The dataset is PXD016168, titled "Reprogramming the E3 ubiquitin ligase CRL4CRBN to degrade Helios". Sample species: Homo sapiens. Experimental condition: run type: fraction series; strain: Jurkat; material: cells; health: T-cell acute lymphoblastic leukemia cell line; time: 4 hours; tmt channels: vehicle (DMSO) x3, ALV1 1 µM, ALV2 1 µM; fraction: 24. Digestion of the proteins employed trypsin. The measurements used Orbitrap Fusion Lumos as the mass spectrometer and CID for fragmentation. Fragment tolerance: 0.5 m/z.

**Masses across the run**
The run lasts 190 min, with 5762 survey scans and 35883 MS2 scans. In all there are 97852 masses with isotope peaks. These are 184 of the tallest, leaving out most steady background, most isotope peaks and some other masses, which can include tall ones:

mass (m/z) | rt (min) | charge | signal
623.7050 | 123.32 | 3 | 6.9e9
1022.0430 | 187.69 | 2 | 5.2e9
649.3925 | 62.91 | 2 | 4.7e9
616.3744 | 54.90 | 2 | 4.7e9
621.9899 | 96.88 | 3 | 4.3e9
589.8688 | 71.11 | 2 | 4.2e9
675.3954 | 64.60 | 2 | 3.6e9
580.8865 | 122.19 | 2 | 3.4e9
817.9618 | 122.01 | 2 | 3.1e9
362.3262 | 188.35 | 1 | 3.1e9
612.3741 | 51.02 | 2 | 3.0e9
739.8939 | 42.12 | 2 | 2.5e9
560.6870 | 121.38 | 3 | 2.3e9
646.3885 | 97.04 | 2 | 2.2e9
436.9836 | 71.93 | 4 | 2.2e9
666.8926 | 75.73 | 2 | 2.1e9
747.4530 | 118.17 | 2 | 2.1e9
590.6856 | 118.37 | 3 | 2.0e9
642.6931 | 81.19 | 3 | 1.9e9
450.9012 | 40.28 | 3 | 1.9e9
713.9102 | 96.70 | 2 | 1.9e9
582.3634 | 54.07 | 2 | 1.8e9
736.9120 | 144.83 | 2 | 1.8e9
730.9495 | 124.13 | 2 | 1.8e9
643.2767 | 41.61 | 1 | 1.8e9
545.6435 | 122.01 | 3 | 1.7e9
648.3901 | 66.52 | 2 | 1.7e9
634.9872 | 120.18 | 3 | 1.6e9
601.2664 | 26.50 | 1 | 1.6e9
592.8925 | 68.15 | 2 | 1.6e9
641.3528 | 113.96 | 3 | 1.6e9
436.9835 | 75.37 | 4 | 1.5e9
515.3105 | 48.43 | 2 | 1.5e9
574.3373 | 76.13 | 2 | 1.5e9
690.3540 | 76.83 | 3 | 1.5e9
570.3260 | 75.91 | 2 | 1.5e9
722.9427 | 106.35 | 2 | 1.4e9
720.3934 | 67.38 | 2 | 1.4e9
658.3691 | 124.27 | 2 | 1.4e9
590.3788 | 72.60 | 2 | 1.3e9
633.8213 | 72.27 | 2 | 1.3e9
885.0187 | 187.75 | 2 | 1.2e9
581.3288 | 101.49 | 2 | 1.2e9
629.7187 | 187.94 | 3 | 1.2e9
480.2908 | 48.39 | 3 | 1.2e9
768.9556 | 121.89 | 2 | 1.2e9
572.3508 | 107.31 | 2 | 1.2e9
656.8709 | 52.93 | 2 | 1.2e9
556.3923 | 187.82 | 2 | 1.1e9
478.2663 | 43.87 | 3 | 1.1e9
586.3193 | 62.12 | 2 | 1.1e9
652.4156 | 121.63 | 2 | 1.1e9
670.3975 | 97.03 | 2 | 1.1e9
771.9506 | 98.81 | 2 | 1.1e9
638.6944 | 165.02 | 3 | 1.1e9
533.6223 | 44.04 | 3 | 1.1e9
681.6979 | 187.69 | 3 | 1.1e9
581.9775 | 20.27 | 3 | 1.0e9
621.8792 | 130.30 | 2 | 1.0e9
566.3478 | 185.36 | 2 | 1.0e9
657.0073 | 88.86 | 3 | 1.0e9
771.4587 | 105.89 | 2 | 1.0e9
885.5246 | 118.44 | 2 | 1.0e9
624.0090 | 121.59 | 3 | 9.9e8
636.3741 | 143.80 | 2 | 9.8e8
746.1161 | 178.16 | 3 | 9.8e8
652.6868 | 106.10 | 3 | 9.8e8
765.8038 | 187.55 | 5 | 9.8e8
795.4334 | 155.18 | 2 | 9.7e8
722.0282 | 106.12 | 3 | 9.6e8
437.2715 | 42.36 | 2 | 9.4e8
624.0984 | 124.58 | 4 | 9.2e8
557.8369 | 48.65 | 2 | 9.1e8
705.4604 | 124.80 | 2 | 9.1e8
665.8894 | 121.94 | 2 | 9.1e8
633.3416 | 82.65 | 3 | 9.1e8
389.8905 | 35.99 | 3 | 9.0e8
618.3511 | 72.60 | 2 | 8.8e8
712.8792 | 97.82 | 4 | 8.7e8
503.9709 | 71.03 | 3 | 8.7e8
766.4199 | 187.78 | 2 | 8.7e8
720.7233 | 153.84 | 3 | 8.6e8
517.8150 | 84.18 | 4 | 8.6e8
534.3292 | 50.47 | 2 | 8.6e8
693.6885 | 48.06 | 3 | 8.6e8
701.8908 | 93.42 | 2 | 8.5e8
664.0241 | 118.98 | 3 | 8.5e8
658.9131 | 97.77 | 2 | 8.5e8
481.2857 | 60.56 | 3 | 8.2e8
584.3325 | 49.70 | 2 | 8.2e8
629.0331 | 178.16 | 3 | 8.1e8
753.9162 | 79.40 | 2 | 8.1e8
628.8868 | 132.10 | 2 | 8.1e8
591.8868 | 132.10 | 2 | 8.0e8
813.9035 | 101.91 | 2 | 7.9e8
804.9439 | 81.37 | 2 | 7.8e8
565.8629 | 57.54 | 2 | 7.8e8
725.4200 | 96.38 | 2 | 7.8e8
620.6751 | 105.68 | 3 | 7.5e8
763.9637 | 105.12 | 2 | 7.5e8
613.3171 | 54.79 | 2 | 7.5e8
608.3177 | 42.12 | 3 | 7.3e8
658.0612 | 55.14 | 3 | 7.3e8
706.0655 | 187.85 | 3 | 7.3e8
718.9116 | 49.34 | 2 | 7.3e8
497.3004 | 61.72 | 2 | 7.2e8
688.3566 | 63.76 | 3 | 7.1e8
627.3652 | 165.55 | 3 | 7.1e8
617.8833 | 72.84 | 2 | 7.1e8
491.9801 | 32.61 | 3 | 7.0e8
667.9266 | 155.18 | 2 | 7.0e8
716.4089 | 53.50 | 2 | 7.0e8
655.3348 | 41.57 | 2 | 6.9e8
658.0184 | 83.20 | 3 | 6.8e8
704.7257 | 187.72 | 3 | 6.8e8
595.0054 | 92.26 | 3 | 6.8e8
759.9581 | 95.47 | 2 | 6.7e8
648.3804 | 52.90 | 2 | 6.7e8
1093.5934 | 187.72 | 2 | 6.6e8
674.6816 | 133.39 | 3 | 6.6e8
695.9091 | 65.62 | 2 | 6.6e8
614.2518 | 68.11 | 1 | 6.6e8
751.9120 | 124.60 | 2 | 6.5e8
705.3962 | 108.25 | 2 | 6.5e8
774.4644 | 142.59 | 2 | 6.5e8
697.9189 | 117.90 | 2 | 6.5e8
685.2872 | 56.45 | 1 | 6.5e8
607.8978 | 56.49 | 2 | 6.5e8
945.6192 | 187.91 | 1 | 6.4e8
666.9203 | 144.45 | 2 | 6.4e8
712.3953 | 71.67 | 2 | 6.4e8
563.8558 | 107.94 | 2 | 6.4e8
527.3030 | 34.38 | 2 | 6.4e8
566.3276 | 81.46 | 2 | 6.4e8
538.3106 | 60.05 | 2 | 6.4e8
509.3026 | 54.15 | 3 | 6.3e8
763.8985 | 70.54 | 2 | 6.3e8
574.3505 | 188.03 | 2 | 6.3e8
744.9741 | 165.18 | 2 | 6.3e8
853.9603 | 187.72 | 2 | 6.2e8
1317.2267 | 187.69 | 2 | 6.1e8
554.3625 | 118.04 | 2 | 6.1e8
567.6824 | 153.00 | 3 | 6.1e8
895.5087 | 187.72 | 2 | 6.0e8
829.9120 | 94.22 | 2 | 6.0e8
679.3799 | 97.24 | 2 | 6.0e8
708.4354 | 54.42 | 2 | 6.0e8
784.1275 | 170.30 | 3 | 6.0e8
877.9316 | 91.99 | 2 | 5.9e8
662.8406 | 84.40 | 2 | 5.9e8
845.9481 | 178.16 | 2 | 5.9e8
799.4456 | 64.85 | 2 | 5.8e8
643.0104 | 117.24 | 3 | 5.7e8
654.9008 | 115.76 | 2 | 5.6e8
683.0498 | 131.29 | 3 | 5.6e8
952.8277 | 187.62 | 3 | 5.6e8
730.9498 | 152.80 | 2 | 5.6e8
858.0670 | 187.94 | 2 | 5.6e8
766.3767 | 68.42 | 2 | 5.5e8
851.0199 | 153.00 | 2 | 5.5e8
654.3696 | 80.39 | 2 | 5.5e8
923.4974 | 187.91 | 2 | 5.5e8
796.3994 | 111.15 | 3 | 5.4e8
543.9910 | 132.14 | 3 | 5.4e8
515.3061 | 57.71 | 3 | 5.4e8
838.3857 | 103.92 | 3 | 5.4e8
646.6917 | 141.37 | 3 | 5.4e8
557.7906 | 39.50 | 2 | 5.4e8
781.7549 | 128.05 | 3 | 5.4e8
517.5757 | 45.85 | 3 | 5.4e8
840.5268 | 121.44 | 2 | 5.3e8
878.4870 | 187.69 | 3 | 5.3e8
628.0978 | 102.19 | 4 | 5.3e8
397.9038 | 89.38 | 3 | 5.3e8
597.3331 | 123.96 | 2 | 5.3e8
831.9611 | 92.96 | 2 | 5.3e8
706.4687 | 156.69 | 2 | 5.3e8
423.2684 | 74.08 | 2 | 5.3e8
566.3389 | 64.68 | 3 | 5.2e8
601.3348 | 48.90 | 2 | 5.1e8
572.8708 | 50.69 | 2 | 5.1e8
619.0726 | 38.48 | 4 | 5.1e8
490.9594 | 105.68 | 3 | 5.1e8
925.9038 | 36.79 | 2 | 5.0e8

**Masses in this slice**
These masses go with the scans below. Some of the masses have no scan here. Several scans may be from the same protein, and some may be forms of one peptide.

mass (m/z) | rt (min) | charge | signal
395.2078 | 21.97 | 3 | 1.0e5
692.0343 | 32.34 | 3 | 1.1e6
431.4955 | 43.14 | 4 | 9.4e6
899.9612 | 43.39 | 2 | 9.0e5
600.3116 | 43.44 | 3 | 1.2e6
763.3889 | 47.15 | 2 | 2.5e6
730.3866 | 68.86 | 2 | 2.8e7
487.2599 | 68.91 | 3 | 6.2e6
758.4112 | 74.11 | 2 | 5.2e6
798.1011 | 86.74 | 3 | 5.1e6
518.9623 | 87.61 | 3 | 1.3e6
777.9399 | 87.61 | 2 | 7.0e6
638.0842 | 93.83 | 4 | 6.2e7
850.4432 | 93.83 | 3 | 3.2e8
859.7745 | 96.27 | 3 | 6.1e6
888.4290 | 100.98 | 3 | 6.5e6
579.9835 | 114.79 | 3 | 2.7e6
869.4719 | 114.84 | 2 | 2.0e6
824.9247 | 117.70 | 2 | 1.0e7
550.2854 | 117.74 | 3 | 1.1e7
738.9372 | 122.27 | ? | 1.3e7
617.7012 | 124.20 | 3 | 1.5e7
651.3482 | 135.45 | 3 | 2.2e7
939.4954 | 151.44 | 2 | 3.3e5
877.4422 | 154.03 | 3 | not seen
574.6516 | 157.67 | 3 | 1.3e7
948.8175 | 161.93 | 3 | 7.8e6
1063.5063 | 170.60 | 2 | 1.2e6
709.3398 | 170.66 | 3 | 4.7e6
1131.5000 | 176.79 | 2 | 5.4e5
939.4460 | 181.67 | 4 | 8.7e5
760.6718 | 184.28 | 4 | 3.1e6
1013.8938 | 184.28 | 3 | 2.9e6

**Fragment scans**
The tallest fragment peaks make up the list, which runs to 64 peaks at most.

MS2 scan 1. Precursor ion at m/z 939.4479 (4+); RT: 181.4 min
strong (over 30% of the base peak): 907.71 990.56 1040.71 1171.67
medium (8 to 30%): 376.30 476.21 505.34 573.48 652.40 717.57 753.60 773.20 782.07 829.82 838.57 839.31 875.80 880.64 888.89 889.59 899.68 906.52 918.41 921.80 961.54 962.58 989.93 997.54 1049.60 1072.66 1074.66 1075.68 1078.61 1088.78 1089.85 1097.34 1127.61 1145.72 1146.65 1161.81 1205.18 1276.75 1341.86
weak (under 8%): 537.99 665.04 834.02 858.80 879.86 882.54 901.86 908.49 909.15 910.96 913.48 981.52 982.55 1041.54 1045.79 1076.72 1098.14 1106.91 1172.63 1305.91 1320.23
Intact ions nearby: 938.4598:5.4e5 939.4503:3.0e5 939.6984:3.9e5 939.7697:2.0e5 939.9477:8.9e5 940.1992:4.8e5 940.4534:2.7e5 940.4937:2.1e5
Peak assignments: {"y1": 376.30, "y2": 505.34, "y3": 652.40, "y4": 753.60, "y5": 882.54, "y6": 997.54, "y15^2": 989.93, "y16^2": 1040.71, "y17^2": 1097.34, "y18^2": 1161.81, "y19^2": 1205.18, "y21^2": 1305.91, "b7": 961.54, "b8": 1074.66, "b9": 1145.72, "b15^2": 888.89, "b18^2": 1045.79, "b9-H2O": 1127.61, "b7 iso1": 962.58, "b8 iso1": 1075.68, "b9 iso1": 1146.65}
Match: (+229.16)-SVNSGTWIASNSELTPSES(+79.97)LATTDDETFEK(+229.16)
Estimated confidence: 0.35
Runners-up: (+229.16)-SVNSGTWIASNSELTPSESLAT(+79.97)TDDETFEK(+229.16) - 0.15; (+229.16)-SVNSGTWIASNSELTPSESLATT(+79.97)DDETFEK(+229.16) - 0.15; (+229.16)-SVNSGTWIASNSELTPS(+79.97)ESLATTDDETFEK(+229.16) - 0.15
Protein: Pericentriolar material 1 protein (PCM1, Q15154)

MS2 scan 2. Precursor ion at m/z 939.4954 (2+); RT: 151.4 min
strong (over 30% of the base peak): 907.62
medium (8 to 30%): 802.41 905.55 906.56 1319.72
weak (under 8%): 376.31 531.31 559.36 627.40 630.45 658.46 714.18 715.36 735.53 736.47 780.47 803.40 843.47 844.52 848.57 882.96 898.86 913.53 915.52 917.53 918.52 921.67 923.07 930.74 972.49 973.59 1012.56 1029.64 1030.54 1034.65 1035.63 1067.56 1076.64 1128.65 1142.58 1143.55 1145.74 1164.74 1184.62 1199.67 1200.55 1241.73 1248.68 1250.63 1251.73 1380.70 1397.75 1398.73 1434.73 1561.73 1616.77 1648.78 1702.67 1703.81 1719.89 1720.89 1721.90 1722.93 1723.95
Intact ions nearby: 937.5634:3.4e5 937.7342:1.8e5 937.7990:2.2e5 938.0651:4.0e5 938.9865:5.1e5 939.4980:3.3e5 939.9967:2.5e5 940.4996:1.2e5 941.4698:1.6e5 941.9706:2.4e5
Peak assignments: {"y6": 735.53, "y7": 848.57, "y8": 905.55, "y9": 1034.65, "y11": 1250.63, "y12": 1397.75, "b3": 627.40, "b5": 843.47, "b6": 972.49, "b7": 1029.64, "b8": 1142.58, "b9": 1199.67, "y10-H2O": 1145.74, "y12-NH3": 1380.70}
Match: (+229.16)-SYFSEEGIGYNIIR with an M+1 precursor
Estimated confidence: 0.85
Protein: Lysosomal acid glucosylceramidase (GBA1, P04062)

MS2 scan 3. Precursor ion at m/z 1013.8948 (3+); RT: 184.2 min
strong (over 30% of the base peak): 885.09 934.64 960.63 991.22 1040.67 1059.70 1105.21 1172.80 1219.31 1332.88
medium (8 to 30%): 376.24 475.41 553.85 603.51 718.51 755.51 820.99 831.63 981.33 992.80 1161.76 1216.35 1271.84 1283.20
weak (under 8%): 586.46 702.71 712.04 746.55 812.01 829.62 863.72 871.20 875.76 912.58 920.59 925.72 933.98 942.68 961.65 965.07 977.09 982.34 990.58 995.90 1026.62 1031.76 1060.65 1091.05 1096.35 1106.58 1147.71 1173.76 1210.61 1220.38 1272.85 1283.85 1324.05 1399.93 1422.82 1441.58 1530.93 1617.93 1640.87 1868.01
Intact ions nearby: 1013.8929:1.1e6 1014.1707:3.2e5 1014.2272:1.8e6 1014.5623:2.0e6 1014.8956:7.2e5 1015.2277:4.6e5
Peak assignments: {"y1": 376.24, "y2": 475.41, "y3": 603.51, "y4": 718.51, "y5": 831.63, "y6": 960.63, "y7": 1059.70, "y8": 1172.80, "y9": 1271.84, "y10": 1399.93, "y11": 1530.93, "y12": 1617.93, "b3": 863.72, "b5": 1106.58, "b5^2": 553.85, "b8": 1422.82, "b8^2": 712.04, "b9^2": 755.51, "b10": 1640.87, "b10^2": 820.99, "b11^2": 885.09, "b12": 1868.01, "b12^2": 934.64, "b13^2": 991.22, "b14^2": 1040.67, "b15^2": 1105.21, "b16^2": 1161.76, "b17^2": 1219.31, "b18^2": 1283.20, "b19^2": 1332.88, "y3-NH3": 586.46, "y6-H2O": 942.68, "b10-H2O^2": 812.01, "b12-H2O^2": 925.72, "b14-H2O^2": 1031.76, "y6 iso1": 961.65, "y7 iso1": 1060.65, "y8 iso1": 1173.76, "y9 iso1": 1272.85}
Match: (+229.16)-K(+229.16)FEQDTSQSMQVLVEIDQVK(+229.16)
Estimated confidence: 0.99
Protein: Conserved oligomeric Golgi complex subunit 7 (COG7, P83436)

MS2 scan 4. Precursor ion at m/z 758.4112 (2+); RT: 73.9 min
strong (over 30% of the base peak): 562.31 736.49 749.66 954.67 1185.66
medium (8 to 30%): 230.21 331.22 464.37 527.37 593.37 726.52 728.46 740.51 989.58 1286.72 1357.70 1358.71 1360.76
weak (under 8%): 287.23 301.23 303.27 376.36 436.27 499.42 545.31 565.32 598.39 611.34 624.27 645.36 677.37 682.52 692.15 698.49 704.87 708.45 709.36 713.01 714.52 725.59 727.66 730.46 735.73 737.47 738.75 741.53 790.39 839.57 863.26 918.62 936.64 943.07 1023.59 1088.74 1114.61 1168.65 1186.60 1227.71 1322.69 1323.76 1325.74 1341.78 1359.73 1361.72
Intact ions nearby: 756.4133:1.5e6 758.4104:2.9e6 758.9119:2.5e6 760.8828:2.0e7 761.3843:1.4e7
Peak assignments: {"y4": 562.31, "y5": 677.37, "y6": 790.39, "y7": 918.62, "y8": 989.58, "y9": 1088.74, "y10": 1185.66, "y10^2": 593.37, "b1": 331.22, "b3": 527.37, "b4": 598.39, "b5": 726.52, "b6": 839.57, "b7": 954.67, "b8": 1114.61, "b9": 1227.71, "b10": 1341.78, "y4-NH3": 545.31, "y10-NH3": 1168.65, "b5-H2O": 708.45, "b7-H2O": 936.64, "a1": 303.27, "a3": 499.42, "a5": 698.49, "precursor-H2O^2": 749.66, "b5-H2O iso1": 709.36, "b5 iso1": 727.66, "y10 iso1": 1186.60}
Match: (+229.16)-TPVAQLDC(+57.02)LNR
Estimated confidence: 0.99
Protein: Transducin-like enhancer protein 2 (TLE2, Q04725)

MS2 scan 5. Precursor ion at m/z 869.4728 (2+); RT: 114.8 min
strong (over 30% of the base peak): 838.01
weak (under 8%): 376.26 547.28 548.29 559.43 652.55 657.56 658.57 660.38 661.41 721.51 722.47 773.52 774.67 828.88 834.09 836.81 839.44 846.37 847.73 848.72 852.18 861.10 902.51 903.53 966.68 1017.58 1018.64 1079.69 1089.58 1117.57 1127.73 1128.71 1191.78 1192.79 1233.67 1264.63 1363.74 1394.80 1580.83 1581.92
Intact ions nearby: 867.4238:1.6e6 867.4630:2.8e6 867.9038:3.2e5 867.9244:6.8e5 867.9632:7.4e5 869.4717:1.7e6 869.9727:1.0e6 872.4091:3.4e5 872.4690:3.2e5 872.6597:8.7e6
Peak assignments: {"y1": 376.26, "y4": 721.51, "b3": 547.28, "b4": 660.38, "b5": 773.52, "b6": 902.51, "b7": 1017.58, "b3 iso1": 548.29}
Match: (+229.16)-DSDIIEDVM(+15.99)VK(+229.16)
Estimated confidence: 0.90
Protein: Endonuclease domain-containing 1 protein (ENDOD1, O94919)

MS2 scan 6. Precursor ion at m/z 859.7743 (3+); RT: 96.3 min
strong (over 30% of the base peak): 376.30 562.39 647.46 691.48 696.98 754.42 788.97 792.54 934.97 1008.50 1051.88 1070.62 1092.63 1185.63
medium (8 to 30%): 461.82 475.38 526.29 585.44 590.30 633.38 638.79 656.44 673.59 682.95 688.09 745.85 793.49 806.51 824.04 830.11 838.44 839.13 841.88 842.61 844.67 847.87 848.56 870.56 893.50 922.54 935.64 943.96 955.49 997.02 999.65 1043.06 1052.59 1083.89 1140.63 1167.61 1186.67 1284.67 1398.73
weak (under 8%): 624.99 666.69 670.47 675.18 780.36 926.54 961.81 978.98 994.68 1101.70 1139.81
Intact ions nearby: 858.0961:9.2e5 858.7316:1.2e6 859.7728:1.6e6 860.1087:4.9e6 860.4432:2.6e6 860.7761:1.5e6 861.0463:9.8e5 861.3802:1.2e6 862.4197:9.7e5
Peak assignments: {"y1": 376.30, "y2": 475.38, "y3": 562.39, "y4": 691.48, "y5": 792.54, "y6": 955.49, "y7": 1070.62, "y8": 1185.63, "y9": 1284.67, "y10": 1398.73, "y14^2": 961.81, "y15^2": 997.02, "b3": 585.44, "b4": 656.44, "b6": 922.54, "b6^2": 461.82, "b7^2": 526.29, "b8^2": 590.30, "b9^2": 647.46, "b10^2": 696.98, "b11^2": 754.42, "b14^2": 943.96, "b15^2": 1008.50, "b16^2": 1051.88, "b17^2": 1101.70, "y8-H2O": 1167.61, "b10-H2O^2": 688.09, "b14-H2O^2": 934.97, "b15-H2O^2": 999.65, "b16-H2O^2": 1043.06, "b17-H2O^2": 1092.63, "y8 iso1": 1186.67}
Match: (+229.16)-LLEAHEEQNVDS(+27.99)YTESVK(+229.16)
Estimated confidence: 0.90
Protein: Alpha-soluble NSF attachment protein (NAPA, P54920)

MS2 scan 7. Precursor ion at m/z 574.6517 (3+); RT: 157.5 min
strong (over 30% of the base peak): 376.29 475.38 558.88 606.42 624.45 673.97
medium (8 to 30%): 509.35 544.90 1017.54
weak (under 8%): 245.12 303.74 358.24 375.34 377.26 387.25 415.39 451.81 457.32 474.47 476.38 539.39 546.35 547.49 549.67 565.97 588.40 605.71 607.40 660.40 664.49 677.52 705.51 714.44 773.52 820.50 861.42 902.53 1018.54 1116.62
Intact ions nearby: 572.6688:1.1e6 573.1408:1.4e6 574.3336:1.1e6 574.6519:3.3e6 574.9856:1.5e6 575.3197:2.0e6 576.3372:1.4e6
Relative to scan 5, the neutral mass is about 16.00 Da lighter. Recurring here: scan 5's b4, b5, b6, b7 and y1.
Peak assignments: {"y1": 376.29, "y2": 475.38, "y3": 606.42, "y5": 820.50, "b4": 660.40, "b5": 773.52, "b6": 902.53, "b6^2": 451.81, "b7": 1017.54, "b7^2": 509.35, "b8": 1116.62, "b8^2": 558.88, "b9^2": 624.45, "b10^2": 673.97, "y1-H2O": 358.24, "y1 iso1": 377.26, "y2 iso1": 476.38, "y3 iso1": 607.40, "b7 iso1": 1018.54}
Match: (+229.16)-DSDIIEDVMVK(+229.16)
Estimated confidence: 0.99
Protein: Endonuclease domain-containing 1 protein (ENDOD1, O94919)

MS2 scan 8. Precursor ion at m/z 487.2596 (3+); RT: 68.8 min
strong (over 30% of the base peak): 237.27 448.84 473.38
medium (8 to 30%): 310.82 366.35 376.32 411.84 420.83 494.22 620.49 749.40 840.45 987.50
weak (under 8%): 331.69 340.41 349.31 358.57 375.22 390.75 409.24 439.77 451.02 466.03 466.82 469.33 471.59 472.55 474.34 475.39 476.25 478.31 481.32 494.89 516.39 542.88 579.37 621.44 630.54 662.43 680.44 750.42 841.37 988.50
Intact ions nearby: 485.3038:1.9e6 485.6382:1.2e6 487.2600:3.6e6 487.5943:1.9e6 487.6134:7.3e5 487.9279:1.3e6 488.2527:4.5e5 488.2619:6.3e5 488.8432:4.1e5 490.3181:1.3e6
Peak assignments: {"y1": 376.32, "y2": 473.38, "y2^2": 237.27, "y3": 620.49, "y3^2": 310.82, "y4^2": 390.75, "b3": 579.37, "b4": 680.44, "b5": 840.45, "b5^2": 420.83, "b6": 987.50, "b6^2": 494.22, "b7^2": 542.88, "b5-H2O^2": 411.84, "y2 iso1": 474.34, "y3 iso1": 621.44, "b5 iso1": 841.37, "b6 iso1": 988.50}
Match: (+229.16)-YGETC(+57.02)FPK(+229.16)
Estimated confidence: 0.99
Protein: Zinc finger protein 24 (ZNF24, P17028)

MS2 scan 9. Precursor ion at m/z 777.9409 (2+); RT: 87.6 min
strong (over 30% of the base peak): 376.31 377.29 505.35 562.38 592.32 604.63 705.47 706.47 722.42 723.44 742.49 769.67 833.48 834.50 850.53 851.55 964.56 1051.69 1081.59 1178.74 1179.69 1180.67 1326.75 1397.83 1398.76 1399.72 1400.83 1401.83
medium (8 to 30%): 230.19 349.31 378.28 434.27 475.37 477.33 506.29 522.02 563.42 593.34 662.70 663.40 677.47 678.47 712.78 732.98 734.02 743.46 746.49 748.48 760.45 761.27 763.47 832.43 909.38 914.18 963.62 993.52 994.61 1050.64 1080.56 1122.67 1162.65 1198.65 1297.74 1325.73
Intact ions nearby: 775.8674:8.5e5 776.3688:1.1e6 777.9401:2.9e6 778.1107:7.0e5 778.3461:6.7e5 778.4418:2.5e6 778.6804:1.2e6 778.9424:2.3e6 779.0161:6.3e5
Peak assignments: {"y1": 376.31, "y2": 475.37, "y3": 562.38, "y4": 722.42, "y5": 850.53, "y6": 963.62, "y7": 1050.64, "y9": 1178.74, "b2": 434.27, "b3": 505.35, "b4": 592.32, "b5": 705.47, "b6": 833.48, "b7": 993.52, "b8": 1080.56, "b9": 1179.69, "y5-H2O": 832.43, "b9-NH3": 1162.65, "a1": 349.31, "a3": 477.33, "a5": 677.47, "b4 iso1": 593.34, "b9 iso1": 1180.67}
Match: (+229.16)-FGASIQC(+57.02)SVK(+229.16)
Estimated confidence: 0.99
Protein: Protein Jade-1 (JADE1, Q6IE81)

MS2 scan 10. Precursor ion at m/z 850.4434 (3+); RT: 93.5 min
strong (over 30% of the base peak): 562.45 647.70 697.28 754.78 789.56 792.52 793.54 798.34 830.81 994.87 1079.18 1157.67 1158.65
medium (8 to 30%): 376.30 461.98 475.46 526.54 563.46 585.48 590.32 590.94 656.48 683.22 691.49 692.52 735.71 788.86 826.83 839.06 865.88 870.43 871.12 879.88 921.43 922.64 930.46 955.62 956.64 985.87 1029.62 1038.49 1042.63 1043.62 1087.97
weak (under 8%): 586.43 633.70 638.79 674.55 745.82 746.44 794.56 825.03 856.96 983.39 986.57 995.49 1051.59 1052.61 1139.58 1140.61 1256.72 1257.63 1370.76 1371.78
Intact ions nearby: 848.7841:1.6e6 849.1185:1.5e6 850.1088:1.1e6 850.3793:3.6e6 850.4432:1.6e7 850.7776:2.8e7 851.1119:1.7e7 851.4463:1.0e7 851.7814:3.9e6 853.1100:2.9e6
Compared with scan 6, the neutral mass is about 27.99 Da lighter. Recurring here: scan 6's b10^2, b11^2, y1, y2, y3, y4, y5 and y6. Shifted by that mass, divided by the ion's charge: that scan's b15^2 to 994.87, b17^2 to 1087.97, y7 to 1042.63, y8 to 1157.67, y9 to 1256.72.
Peak assignments: {"y1": 376.30, "y2": 475.46, "y3": 562.45, "y4": 691.49, "y5": 792.52, "y6": 955.62, "y7": 1042.63, "y8": 1157.67, "y9": 1256.72, "y10": 1370.76, "b3": 585.48, "b4": 656.48, "b6^2": 461.98, "b7": 1051.59, "b7^2": 526.54, "b8^2": 590.32, "b9^2": 647.70, "b10^2": 697.28, "b11^2": 754.78, "b12^2": 798.34, "b13^2": 879.88, "b15^2": 994.87, "b17^2": 1087.97, "y8-H2O": 1139.58, "y8-NH3": 1140.61, "b12-H2O^2": 788.86, "b16^2 or y16-H2O^2": 1038.49, "y3 iso1": 563.46, "b3 iso1": 586.43, "y4 iso1": 692.52, "y6 iso1": 956.64, "y7 iso1": 1043.62, "b7 iso1": 1052.61, "y8 iso1": 1158.65, "y9 iso1": 1257.63, "y10 iso1": 1371.78}
Match: (+229.16)-LLEAHEEQNVDSYTESVK(+229.16)
Estimated confidence: 0.99
Protein: Alpha-soluble NSF attachment protein (NAPA, P54920)

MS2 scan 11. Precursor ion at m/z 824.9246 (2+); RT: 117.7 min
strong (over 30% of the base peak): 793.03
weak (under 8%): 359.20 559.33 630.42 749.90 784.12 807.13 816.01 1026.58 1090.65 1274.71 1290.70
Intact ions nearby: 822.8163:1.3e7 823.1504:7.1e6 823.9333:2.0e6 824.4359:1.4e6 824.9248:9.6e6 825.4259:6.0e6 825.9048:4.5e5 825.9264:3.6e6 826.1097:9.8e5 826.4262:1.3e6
Peak assignments: {"b3": 559.33, "b4": 630.42, "b10": 1274.71}
Match: (+229.16)-EAEAM(+15.99)ALLAEAER
Estimated confidence: 0.90
Protein: Alpha-soluble NSF attachment protein (NAPA, P54920)

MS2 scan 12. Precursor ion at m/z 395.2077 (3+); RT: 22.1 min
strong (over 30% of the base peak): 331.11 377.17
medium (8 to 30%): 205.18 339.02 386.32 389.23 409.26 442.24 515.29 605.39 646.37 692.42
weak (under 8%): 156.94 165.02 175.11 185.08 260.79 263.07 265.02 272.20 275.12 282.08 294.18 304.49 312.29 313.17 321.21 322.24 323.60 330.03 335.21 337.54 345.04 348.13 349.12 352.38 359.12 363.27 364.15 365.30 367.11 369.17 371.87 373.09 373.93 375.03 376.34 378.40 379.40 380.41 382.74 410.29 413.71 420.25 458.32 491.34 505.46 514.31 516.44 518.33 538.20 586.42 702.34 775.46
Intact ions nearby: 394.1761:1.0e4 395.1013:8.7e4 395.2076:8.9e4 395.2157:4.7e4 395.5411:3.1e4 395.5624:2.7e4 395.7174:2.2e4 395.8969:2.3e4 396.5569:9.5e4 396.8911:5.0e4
Peak assignments: {"y1": 175.11, "y3": 409.26, "y3^2": 205.18, "y4": 538.20, "y7^2": 420.25, "b3": 515.29, "b4": 646.37, "b5": 775.46, "b7^2": 505.46, "precursor-H2O^3": 389.23, "y3 iso1": 410.29, "b3 iso1": 516.44}
Match: (+229.16)-DLGMEPHR
Estimated confidence: 0.99
Protein: Proteasome subunit beta type-1 (PSMB1, P20618)

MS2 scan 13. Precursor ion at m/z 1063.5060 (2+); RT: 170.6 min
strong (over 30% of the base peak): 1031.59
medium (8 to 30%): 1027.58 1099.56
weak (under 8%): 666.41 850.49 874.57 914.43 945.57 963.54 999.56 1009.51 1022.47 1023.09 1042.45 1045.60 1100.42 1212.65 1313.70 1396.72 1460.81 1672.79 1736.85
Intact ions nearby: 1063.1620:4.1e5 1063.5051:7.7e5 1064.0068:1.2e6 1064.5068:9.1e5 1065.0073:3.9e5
Peak assignments: {"y8": 1099.56, "y9": 1212.65, "y10": 1313.70, "y13": 1736.85, "b3": 666.41, "b5": 914.43, "b6": 1027.58, "b6-H2O": 1009.51, "a6": 999.56, "y8 iso1": 1100.42}
Match: (+229.16)-C(+57.02)FEM(+15.99)TIPQFQNFYR
Estimated confidence: 0.90
Protein: COMM domain-containing protein 6 (COMMD6, Q7Z4G1)

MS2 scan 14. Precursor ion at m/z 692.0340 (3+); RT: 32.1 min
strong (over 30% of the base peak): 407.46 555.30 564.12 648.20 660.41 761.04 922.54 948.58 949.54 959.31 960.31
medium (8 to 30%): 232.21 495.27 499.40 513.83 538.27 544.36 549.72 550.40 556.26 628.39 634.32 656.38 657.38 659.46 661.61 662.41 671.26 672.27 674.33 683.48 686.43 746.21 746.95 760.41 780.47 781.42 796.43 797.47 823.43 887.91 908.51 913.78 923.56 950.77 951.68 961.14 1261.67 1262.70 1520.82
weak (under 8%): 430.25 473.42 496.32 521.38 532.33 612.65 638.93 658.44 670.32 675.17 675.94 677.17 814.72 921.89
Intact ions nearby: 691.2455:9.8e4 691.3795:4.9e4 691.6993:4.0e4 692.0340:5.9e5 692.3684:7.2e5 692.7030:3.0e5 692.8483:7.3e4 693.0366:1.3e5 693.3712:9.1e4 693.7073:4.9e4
Peak assignments: {"y2": 232.21, "y5": 555.30, "y6": 683.48, "y7": 780.47, "y9": 948.58, "y12": 1261.67, "y13^3": 473.42, "y16^2": 887.91, "b2": 430.25, "b3": 544.36, "b5^2": 407.46, "b7^2": 499.40, "b8^2": 564.12, "b9^2": 612.65, "b10^2": 648.20, "b12^2": 760.41, "b15^2": 921.89, "y5-NH3": 538.27, "b5-NH3": 796.43, "b10-H2O^2": 638.93, "precursor-H2O^3": 686.43, "y5 iso1": 556.26, "y7 iso1": 781.42}
Match: (+229.16)-AENLRPSEPAPQPPEGR
Estimated confidence: 0.99
Protein: Phosphatidylinositol polyphosphate 5-phosphatase type IV (INPP5E, Q9NRR6)

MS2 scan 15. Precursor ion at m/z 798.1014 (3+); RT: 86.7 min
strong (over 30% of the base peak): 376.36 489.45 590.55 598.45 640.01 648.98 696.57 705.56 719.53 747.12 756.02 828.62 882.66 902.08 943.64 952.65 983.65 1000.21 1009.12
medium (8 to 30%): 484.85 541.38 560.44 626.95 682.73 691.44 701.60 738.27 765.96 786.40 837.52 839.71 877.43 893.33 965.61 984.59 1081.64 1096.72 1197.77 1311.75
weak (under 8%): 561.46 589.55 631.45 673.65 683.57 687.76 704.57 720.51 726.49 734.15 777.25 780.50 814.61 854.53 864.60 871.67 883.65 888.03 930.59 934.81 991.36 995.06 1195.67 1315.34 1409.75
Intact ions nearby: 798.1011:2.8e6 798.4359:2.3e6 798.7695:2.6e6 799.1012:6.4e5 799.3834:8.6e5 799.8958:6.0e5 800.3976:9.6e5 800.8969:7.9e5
Peak assignments: {"y1": 376.36, "y2": 489.45, "y3": 590.55, "y4": 719.53, "y5": 882.66, "y6": 983.65, "y7": 1096.72, "y8": 1197.77, "y9": 1311.75, "b5": 726.49, "b6": 854.53, "b7^2": 484.85, "b8": 1081.64, "b9": 1195.67, "b10^2": 648.98, "b11": 1409.75, "b11^2": 705.56, "b12^2": 756.02, "b14^2": 902.08, "b15^2": 952.65, "b16^2": 1009.12, "y4-H2O": 701.60, "y5-H2O": 864.60, "y6-H2O": 965.61, "b9-H2O^2": 589.55, "b10-H2O^2": 640.01, "b11-H2O^2": 696.57, "b12-H2O^2": 747.12, "b13-H2O^2": 828.62, "b15-H2O^2": 943.64, "b16-H2O^2": 1000.21, "b3 or b8^2": 541.38, "b9^2 or b4": 598.45, "b13^2 or b6-NH3": 837.52, "b14-H2O^2 or b14-NH3^2": 893.33, "y4 iso1": 720.51, "y5 iso1": 883.65, "y6 iso1": 984.59}
Match: (+229.16)-HSSGQQNLNTITYETLK(+229.16)
Estimated confidence: 0.99
Protein: DNA-directed RNA polymerase III subunit RPC9 (CRCP, O75575)

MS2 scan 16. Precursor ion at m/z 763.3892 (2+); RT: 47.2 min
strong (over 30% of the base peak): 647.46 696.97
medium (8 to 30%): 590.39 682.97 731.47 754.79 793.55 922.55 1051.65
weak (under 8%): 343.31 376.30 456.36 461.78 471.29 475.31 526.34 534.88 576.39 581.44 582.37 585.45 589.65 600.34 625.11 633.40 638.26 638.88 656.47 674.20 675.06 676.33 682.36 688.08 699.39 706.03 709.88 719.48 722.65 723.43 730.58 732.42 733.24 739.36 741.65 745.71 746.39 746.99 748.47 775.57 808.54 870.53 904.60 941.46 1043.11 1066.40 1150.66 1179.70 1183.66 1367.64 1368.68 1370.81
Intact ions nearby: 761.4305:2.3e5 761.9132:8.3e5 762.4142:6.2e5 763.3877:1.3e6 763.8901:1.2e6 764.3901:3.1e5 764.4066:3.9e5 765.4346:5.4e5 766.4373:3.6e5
Relative to scan 10, this peptide measures about 1023.54 Da lighter. Shared peaks include that scan's b3, b4, b6^2, b7, b7^2, b8^2, b9^2 and b10^2.
Peak assignments: {"y4": 475.31, "y8": 941.46, "b3": 585.45, "b4": 656.47, "b5": 793.55, "b6": 922.55, "b6^2": 461.78, "b7": 1051.65, "b7^2": 526.34, "b8": 1179.70, "b8^2": 590.39, "b9^2": 647.46, "b10^2": 696.97, "precursor-H2O^2": 754.79}
Match: (+229.16)-LLEAHEEQNVD
Estimated confidence: 0.99
Protein: Alpha-soluble NSF attachment protein (NAPA, P54920)

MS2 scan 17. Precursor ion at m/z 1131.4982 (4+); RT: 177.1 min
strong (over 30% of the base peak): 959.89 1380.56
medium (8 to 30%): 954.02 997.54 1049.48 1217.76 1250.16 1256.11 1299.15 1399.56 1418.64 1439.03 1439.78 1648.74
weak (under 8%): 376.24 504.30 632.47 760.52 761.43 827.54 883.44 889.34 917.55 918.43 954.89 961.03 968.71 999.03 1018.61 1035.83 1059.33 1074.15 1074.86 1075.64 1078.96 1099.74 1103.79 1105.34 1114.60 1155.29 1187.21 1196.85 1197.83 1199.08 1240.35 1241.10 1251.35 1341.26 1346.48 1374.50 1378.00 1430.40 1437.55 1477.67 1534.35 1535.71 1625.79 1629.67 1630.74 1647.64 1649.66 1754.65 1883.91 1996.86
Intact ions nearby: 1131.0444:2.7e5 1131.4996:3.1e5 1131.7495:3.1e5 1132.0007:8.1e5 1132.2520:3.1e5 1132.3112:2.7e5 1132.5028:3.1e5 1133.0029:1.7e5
Peak assignments: {"y1": 376.24, "y2": 504.30, "y3": 632.47, "y5": 760.52, "y19^2": 1240.35, "y22^2": 1439.03, "y22^3": 959.89, "y23^3": 997.54, "b16": 1647.64, "y10-H2O": 1418.64, "b16-H2O": 1629.67, "b16-NH3": 1630.74, "b21-H2O^2": 1114.60}
Match: (+42.01)-ATGGGPFEDGMNDQDLPNWSNENVDDRLNNM(+15.99)DWGAQQK(+229.16)
Estimated confidence: 0.90
Protein: Pericentriolar material 1 protein (PCM1, Q15154)

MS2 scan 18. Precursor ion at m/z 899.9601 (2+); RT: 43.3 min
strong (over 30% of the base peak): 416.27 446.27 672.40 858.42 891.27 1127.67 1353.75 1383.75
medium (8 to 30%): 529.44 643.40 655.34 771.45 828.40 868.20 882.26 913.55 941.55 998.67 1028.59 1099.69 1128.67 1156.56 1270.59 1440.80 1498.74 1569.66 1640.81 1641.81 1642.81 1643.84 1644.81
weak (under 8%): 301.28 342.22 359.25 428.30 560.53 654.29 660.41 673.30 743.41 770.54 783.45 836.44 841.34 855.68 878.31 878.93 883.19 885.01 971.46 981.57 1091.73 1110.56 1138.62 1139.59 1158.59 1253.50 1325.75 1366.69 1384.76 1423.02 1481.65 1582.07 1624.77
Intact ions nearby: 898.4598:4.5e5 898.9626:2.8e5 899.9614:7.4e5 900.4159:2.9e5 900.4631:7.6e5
Peak assignments: {"y3": 359.25, "y4": 446.27, "y6": 672.40, "y8": 858.42, "y9": 971.46, "y10": 1028.59, "y11": 1156.56, "y12": 1270.59, "y13": 1383.75, "y14": 1498.74, "b1": 301.28, "b2": 416.27, "b3": 529.44, "b4": 643.40, "b5": 771.45, "b6": 828.40, "b7": 941.55, "b8": 998.67, "b9": 1127.67, "b11": 1353.75, "b12": 1440.80, "b14": 1624.77, "y3-NH3": 342.22, "y4-H2O": 428.30, "y6-H2O": 654.29, "y6-NH3": 655.34, "y7-H2O": 783.45, "y8-NH3": 841.34, "y11-H2O": 1138.62, "y11-NH3": 1139.59, "y13-NH3": 1366.69, "y14-NH3": 1481.65, "b8-NH3": 981.57, "b9-NH3": 1110.56, "a5": 743.41, "a7": 913.55, "a9": 1099.69, "a11": 1325.75, "precursor-H2O^2": 891.27, "y6 iso1": 673.30, "b9 iso1": 1128.67, "y13 iso1": 1384.76}
Match: (+229.16)-ADLNQGIGEPQ(+0.98)SPSR
Estimated confidence: 0.98
Protein: EF-hand domain-containing protein D2 (EFHD2, Q96C19)

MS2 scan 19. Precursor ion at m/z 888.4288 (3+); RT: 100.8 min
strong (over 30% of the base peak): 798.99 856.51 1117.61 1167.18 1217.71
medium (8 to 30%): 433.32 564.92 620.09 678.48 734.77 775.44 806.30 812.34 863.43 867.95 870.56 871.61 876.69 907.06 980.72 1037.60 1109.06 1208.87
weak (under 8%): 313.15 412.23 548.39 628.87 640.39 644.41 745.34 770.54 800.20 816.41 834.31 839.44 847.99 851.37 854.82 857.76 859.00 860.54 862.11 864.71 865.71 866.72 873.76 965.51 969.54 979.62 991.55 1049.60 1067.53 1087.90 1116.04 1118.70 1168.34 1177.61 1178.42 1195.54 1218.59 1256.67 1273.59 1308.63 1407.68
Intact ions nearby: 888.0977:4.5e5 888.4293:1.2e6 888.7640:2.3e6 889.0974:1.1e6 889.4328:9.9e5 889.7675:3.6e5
Peak assignments: {"y2": 433.32, "y3": 548.39, "y5": 863.43, "y6": 991.55, "y7^2": 564.92, "y8": 1256.67, "y8^2": 628.87, "y9^2": 678.48, "y10^2": 734.77, "y11^2": 770.54, "y12^2": 798.99, "y13^2": 856.51, "y14^2": 907.06, "y15^2": 980.72, "y16^2": 1037.60, "y17^2": 1117.61, "y18^2": 1167.18, "y19^2": 1217.71, "y19^3": 812.34, "b7": 851.37, "b9": 1067.53, "b11": 1195.54, "b12": 1308.63, "b13": 1407.68, "b17^2": 965.51, "b19^2": 1116.04, "y19-H2O^2": 1208.87, "y19-H2O^3": 806.30, "b3-H2O": 313.15, "b4-H2O": 412.23, "b7-NH3": 834.31, "b11-H2O": 1177.61, "b11-H2O iso1": 1178.42}
Match: TQTVC(+57.02)NFTDGALVQHQEWDGK(+229.16)
Estimated confidence: 0.99
Protein: Fatty acid-binding protein 5 (FABP5, Q01469) (or a close relative)

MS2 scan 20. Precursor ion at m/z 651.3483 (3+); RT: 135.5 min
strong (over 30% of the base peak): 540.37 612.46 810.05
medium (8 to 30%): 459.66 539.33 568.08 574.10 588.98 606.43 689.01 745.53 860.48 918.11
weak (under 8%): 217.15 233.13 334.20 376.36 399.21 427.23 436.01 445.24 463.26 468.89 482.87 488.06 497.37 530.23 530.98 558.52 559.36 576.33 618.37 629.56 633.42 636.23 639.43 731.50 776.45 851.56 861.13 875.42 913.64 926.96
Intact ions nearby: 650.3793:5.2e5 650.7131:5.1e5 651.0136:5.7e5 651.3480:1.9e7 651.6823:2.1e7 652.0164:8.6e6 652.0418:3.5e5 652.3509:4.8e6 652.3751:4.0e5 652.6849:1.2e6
Peak assignments: {"y3": 334.20, "y4": 463.26, "y5": 576.33, "b7^2": 482.87, "b8^2": 539.33, "b9^2": 588.98, "b11^2": 689.01, "b11^3": 459.66, "b12^2": 745.53, "b12^3": 497.37, "b13^2": 810.05, "b13^3": 540.37, "b14^2": 860.48, "b14^3": 574.10, "b15^2": 918.11, "b15^3": 612.46, "b14-H2O^2": 851.56}
Match: (+229.16)-DRPSAAHIVEALETDV
Estimated confidence: 0.99
Protein: Lymphokine-activated killer T-cell-originated protein kinase (PBK, Q96KB5)

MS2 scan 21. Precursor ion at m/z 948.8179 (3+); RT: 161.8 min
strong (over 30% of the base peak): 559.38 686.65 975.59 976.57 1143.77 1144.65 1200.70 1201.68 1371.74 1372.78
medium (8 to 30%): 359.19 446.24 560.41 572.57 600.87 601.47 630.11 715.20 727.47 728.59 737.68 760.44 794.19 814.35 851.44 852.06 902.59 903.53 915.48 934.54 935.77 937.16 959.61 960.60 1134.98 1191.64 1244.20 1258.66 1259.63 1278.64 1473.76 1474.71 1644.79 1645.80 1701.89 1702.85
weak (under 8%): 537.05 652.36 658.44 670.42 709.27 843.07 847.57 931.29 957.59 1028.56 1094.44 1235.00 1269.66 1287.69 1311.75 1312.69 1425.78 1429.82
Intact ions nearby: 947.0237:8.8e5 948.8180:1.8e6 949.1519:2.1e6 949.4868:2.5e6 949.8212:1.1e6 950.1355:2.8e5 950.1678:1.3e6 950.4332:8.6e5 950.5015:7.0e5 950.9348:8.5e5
Peak assignments: {"y3": 359.19, "y4": 446.24, "y5": 559.38, "y6": 658.44, "y8": 902.59, "y9": 959.61, "y11^2": 572.57, "y12": 1200.70, "y12^2": 600.87, "y14^2": 709.27, "y15": 1473.76, "y15^2": 737.68, "y16^2": 794.19, "y18^2": 935.77, "b5": 760.44, "b6": 847.57, "b7": 975.59, "b8^2": 537.05, "b9": 1258.66, "b9^2": 630.11, "b10": 1371.74, "b10^2": 686.65, "b13": 1644.79, "b14": 1701.89, "b14^2": 851.44, "b19^2": 1094.44, "y10-H2O": 1028.56, "y13-H2O": 1311.75, "y13-NH3": 1312.69, "y15-H2O^2": 728.59, "b7-H2O": 957.59, "b16-H2O^2": 934.54, "y11 or b20^2": 1143.77, "y5 iso1": 560.41, "y8 iso1": 903.53, "y9 iso1": 960.60, "b7 iso1": 976.57, "y12 iso1": 1201.68, "b9 iso1": 1259.63, "b10 iso1": 1372.78, "b14 iso1": 1702.85}
Match: (+229.16)-ATQTESQPWIGSEGPSGPFVLSSPR
Estimated confidence: 0.99
Protein: RAS guanyl-releasing protein 1 (RASGRP1, O95267)

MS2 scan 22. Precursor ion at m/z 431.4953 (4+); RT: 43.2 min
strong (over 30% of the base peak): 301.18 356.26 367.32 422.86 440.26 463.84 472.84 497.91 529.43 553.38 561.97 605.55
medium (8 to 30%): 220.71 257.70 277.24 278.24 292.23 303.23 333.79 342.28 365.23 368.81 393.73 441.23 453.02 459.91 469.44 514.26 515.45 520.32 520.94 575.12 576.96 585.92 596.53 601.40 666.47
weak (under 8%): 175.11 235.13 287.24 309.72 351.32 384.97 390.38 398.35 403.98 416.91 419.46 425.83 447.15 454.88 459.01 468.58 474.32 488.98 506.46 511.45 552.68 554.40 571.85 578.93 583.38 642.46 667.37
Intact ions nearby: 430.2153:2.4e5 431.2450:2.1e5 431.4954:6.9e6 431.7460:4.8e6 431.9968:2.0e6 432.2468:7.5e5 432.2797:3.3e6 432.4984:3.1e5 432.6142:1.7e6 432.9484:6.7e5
Peak assignments: {"y1": 175.11, "y2": 303.23, "y3": 440.26, "y3^2": 220.71, "y4": 553.38, "y4^2": 277.24, "y5": 666.47, "y5^2": 333.79, "y6^2": 390.38, "y7^2": 425.83, "y8^2": 469.44, "y9^2": 497.91, "y10^2": 561.97, "y11^2": 605.55, "b1": 367.32, "b2": 514.26, "b2^2": 257.70, "b3": 601.40, "b3^2": 301.18, "b4^2": 365.23, "b5^2": 393.73, "b7^2": 472.84, "b8^2": 529.43, "b9^2": 585.92, "b10^2": 642.46, "y11-H2O^2": 596.53, "b3-H2O": 583.38, "b7-H2O^2": 463.84, "b8-H2O^2": 520.32, "b9-H2O^2": 576.96, "y3 iso1": 441.23, "y4 iso1": 554.40, "y5 iso1": 667.37}
Match: (+229.16)-HFSQGSALILHQR
Estimated confidence: 0.99
Protein: Zinc finger protein 24 (ZNF24, P17028)

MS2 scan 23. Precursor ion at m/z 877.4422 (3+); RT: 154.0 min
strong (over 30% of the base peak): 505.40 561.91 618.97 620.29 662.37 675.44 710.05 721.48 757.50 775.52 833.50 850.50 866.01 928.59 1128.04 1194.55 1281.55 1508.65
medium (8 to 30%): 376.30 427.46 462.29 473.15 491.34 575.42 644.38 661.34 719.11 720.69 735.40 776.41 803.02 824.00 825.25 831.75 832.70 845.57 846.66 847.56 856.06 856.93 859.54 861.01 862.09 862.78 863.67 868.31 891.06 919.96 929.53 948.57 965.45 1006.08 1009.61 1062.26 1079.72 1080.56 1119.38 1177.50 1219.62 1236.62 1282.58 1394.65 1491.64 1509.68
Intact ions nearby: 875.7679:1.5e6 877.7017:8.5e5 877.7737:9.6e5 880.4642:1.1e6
Peak assignments: {"y1": 376.30, "y2": 491.34, "y3": 620.29, "y4": 735.40, "y5": 850.50, "y6": 965.45, "y7": 1080.56, "y8": 1194.55, "y9": 1281.55, "y10": 1394.65, "y11": 1508.65, "y14^2": 928.59, "b2": 462.29, "b3": 575.42, "b4": 662.37, "b5": 775.52, "b7": 1009.61, "b7^2": 505.40, "b8^2": 561.91, "b9": 1236.62, "b9^2": 618.97, "b10^2": 675.44, "b11^2": 719.11, "b13^2": 833.50, "b14^2": 891.06, "b15^2": 948.57, "b16^2": 1006.08, "b18^2": 1128.04, "y8-NH3": 1177.50, "y11-NH3": 1491.64, "b4-H2O": 644.38, "b11-H2O^2": 710.05, "b5-H2O or y18^3": 757.50, "b5 iso1": 776.41, "y9 iso1": 1282.58, "y11 iso1": 1509.68}
Match: (+229.16)-MTLSIPHINLSNDDDDEDK(+229.16)
Estimated confidence: 0.99
Protein: Lymphokine-activated killer T-cell-originated protein kinase (PBK, Q96KB5)

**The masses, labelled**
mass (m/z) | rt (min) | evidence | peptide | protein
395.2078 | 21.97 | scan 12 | (+229.16)-DLGMEPHR | PSMB1
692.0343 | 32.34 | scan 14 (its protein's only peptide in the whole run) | (+229.16)-AENLRPSEPAPQPPEGR | INPP5E (rests on one peptide)
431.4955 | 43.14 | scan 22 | (+229.16)-HFSQGSALILHQR | ZNF24
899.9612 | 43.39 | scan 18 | (+229.16)-ADLNQGIGEPQ(+0.98)SPSR | EFHD2
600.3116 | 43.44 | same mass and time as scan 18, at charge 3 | (+229.16)-ADLNQGIGEPQ(+0.98)SPSR | EFHD2
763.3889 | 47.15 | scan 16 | (+229.16)-LLEAHEEQNVD | NAPA
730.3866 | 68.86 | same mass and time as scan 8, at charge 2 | (+229.16)-YGETC(+57.02)FPK(+229.16) | ZNF24
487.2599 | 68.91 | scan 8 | (+229.16)-YGETC(+57.02)FPK(+229.16) | ZNF24
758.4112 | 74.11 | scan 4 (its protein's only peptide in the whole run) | (+229.16)-TPVAQLDC(+57.02)LNR | TLE2 (rests on one peptide)
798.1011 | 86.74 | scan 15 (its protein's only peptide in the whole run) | (+229.16)-HSSGQQNLNTITYETLK(+229.16) | CRCP (rests on one peptide)
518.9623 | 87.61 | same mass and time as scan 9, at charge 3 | (+229.16)-FGASIQC(+57.02)SVK(+229.16) | JADE1
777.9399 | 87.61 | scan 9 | (+229.16)-FGASIQC(+57.02)SVK(+229.16) | JADE1
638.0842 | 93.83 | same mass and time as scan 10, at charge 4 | (+229.16)-LLEAHEEQNVDSYTESVK(+229.16) | NAPA
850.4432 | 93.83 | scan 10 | (+229.16)-LLEAHEEQNVDSYTESVK(+229.16) | NAPA
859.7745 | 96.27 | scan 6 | (+229.16)-LLEAHEEQNVDS(+27.99)YTESVK(+229.16) | NAPA
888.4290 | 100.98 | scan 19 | TQTVC(+57.02)NFTDGALVQHQEWDGK(+229.16) | FABP5 (or a close relative)
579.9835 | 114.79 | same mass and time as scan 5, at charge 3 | (+229.16)-DSDIIEDVM(+15.99)VK(+229.16) | ENDOD1
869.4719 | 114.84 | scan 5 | (+229.16)-DSDIIEDVM(+15.99)VK(+229.16) | ENDOD1
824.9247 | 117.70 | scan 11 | (+229.16)-EAEAM(+15.99)ALLAEAER | NAPA
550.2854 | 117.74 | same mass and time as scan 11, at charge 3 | (+229.16)-EAEAM(+15.99)ALLAEAER | NAPA
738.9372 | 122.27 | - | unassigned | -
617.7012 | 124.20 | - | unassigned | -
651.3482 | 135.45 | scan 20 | (+229.16)-DRPSAAHIVEALETDV | PBK
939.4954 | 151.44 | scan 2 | (+229.16)-SYFSEEGIGYNIIR with an M+1 precursor | GBA1
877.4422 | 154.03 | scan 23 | (+229.16)-MTLSIPHINLSNDDDDEDK(+229.16) | PBK
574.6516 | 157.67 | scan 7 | (+229.16)-DSDIIEDVMVK(+229.16) | ENDOD1
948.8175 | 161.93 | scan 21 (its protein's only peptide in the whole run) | (+229.16)-ATQTESQPWIGSEGPSGPFVLSSPR | RASGRP1 (rests on one peptide)
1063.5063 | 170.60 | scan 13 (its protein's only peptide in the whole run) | (+229.16)-C(+57.02)FEM(+15.99)TIPQFQNFYR | COMMD6 (rests on one peptide)
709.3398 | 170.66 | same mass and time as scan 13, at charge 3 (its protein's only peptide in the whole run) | (+229.16)-C(+57.02)FEM(+15.99)TIPQFQNFYR | COMMD6 (rests on one peptide)
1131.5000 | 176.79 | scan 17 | (+42.01)-ATGGGPFEDGMNDQDLPNWSNENVDDRLNNM(+15.99)DWGAQQK(+229.16) | PCM1
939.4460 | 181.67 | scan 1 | (+229.16)-SVNSGTWIASNSELTPSES(+79.97)LATTDDETFEK(+229.16) (site uncertain) | PCM1
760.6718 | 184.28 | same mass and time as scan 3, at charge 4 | (+229.16)-K(+229.16)FEQDTSQSMQVLVEIDQVK(+229.16) | COG7
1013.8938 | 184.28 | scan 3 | (+229.16)-K(+229.16)FEQDTSQSMQVLVEIDQVK(+229.16) | COG7

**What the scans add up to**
- Scans 1 and 17: 2 peptides of Pericentriolar material 1 protein (PCM1, Q15154). These scans cover residues 2-39 and 1446-1475 of its 2024 residues.
- Scans 6, 10, 11 and 16: 3 peptides of Alpha-soluble NSF attachment protein (NAPA, P54920). These scans cover residues 7-19 and 247-264 of its 295 residues.
- Scans 8 and 22: 2 peptides of Zinc finger protein 24 (ZNF24, P17028). These scans cover residues 229-236 and 259-271 of its 368 residues.
- Scans 20 and 23: 2 peptides of Lymphokine-activated killer T-cell-originated protein kinase (PBK, Q96KB5). These scans cover residues 241-259 and 307-322 of its 322 residues.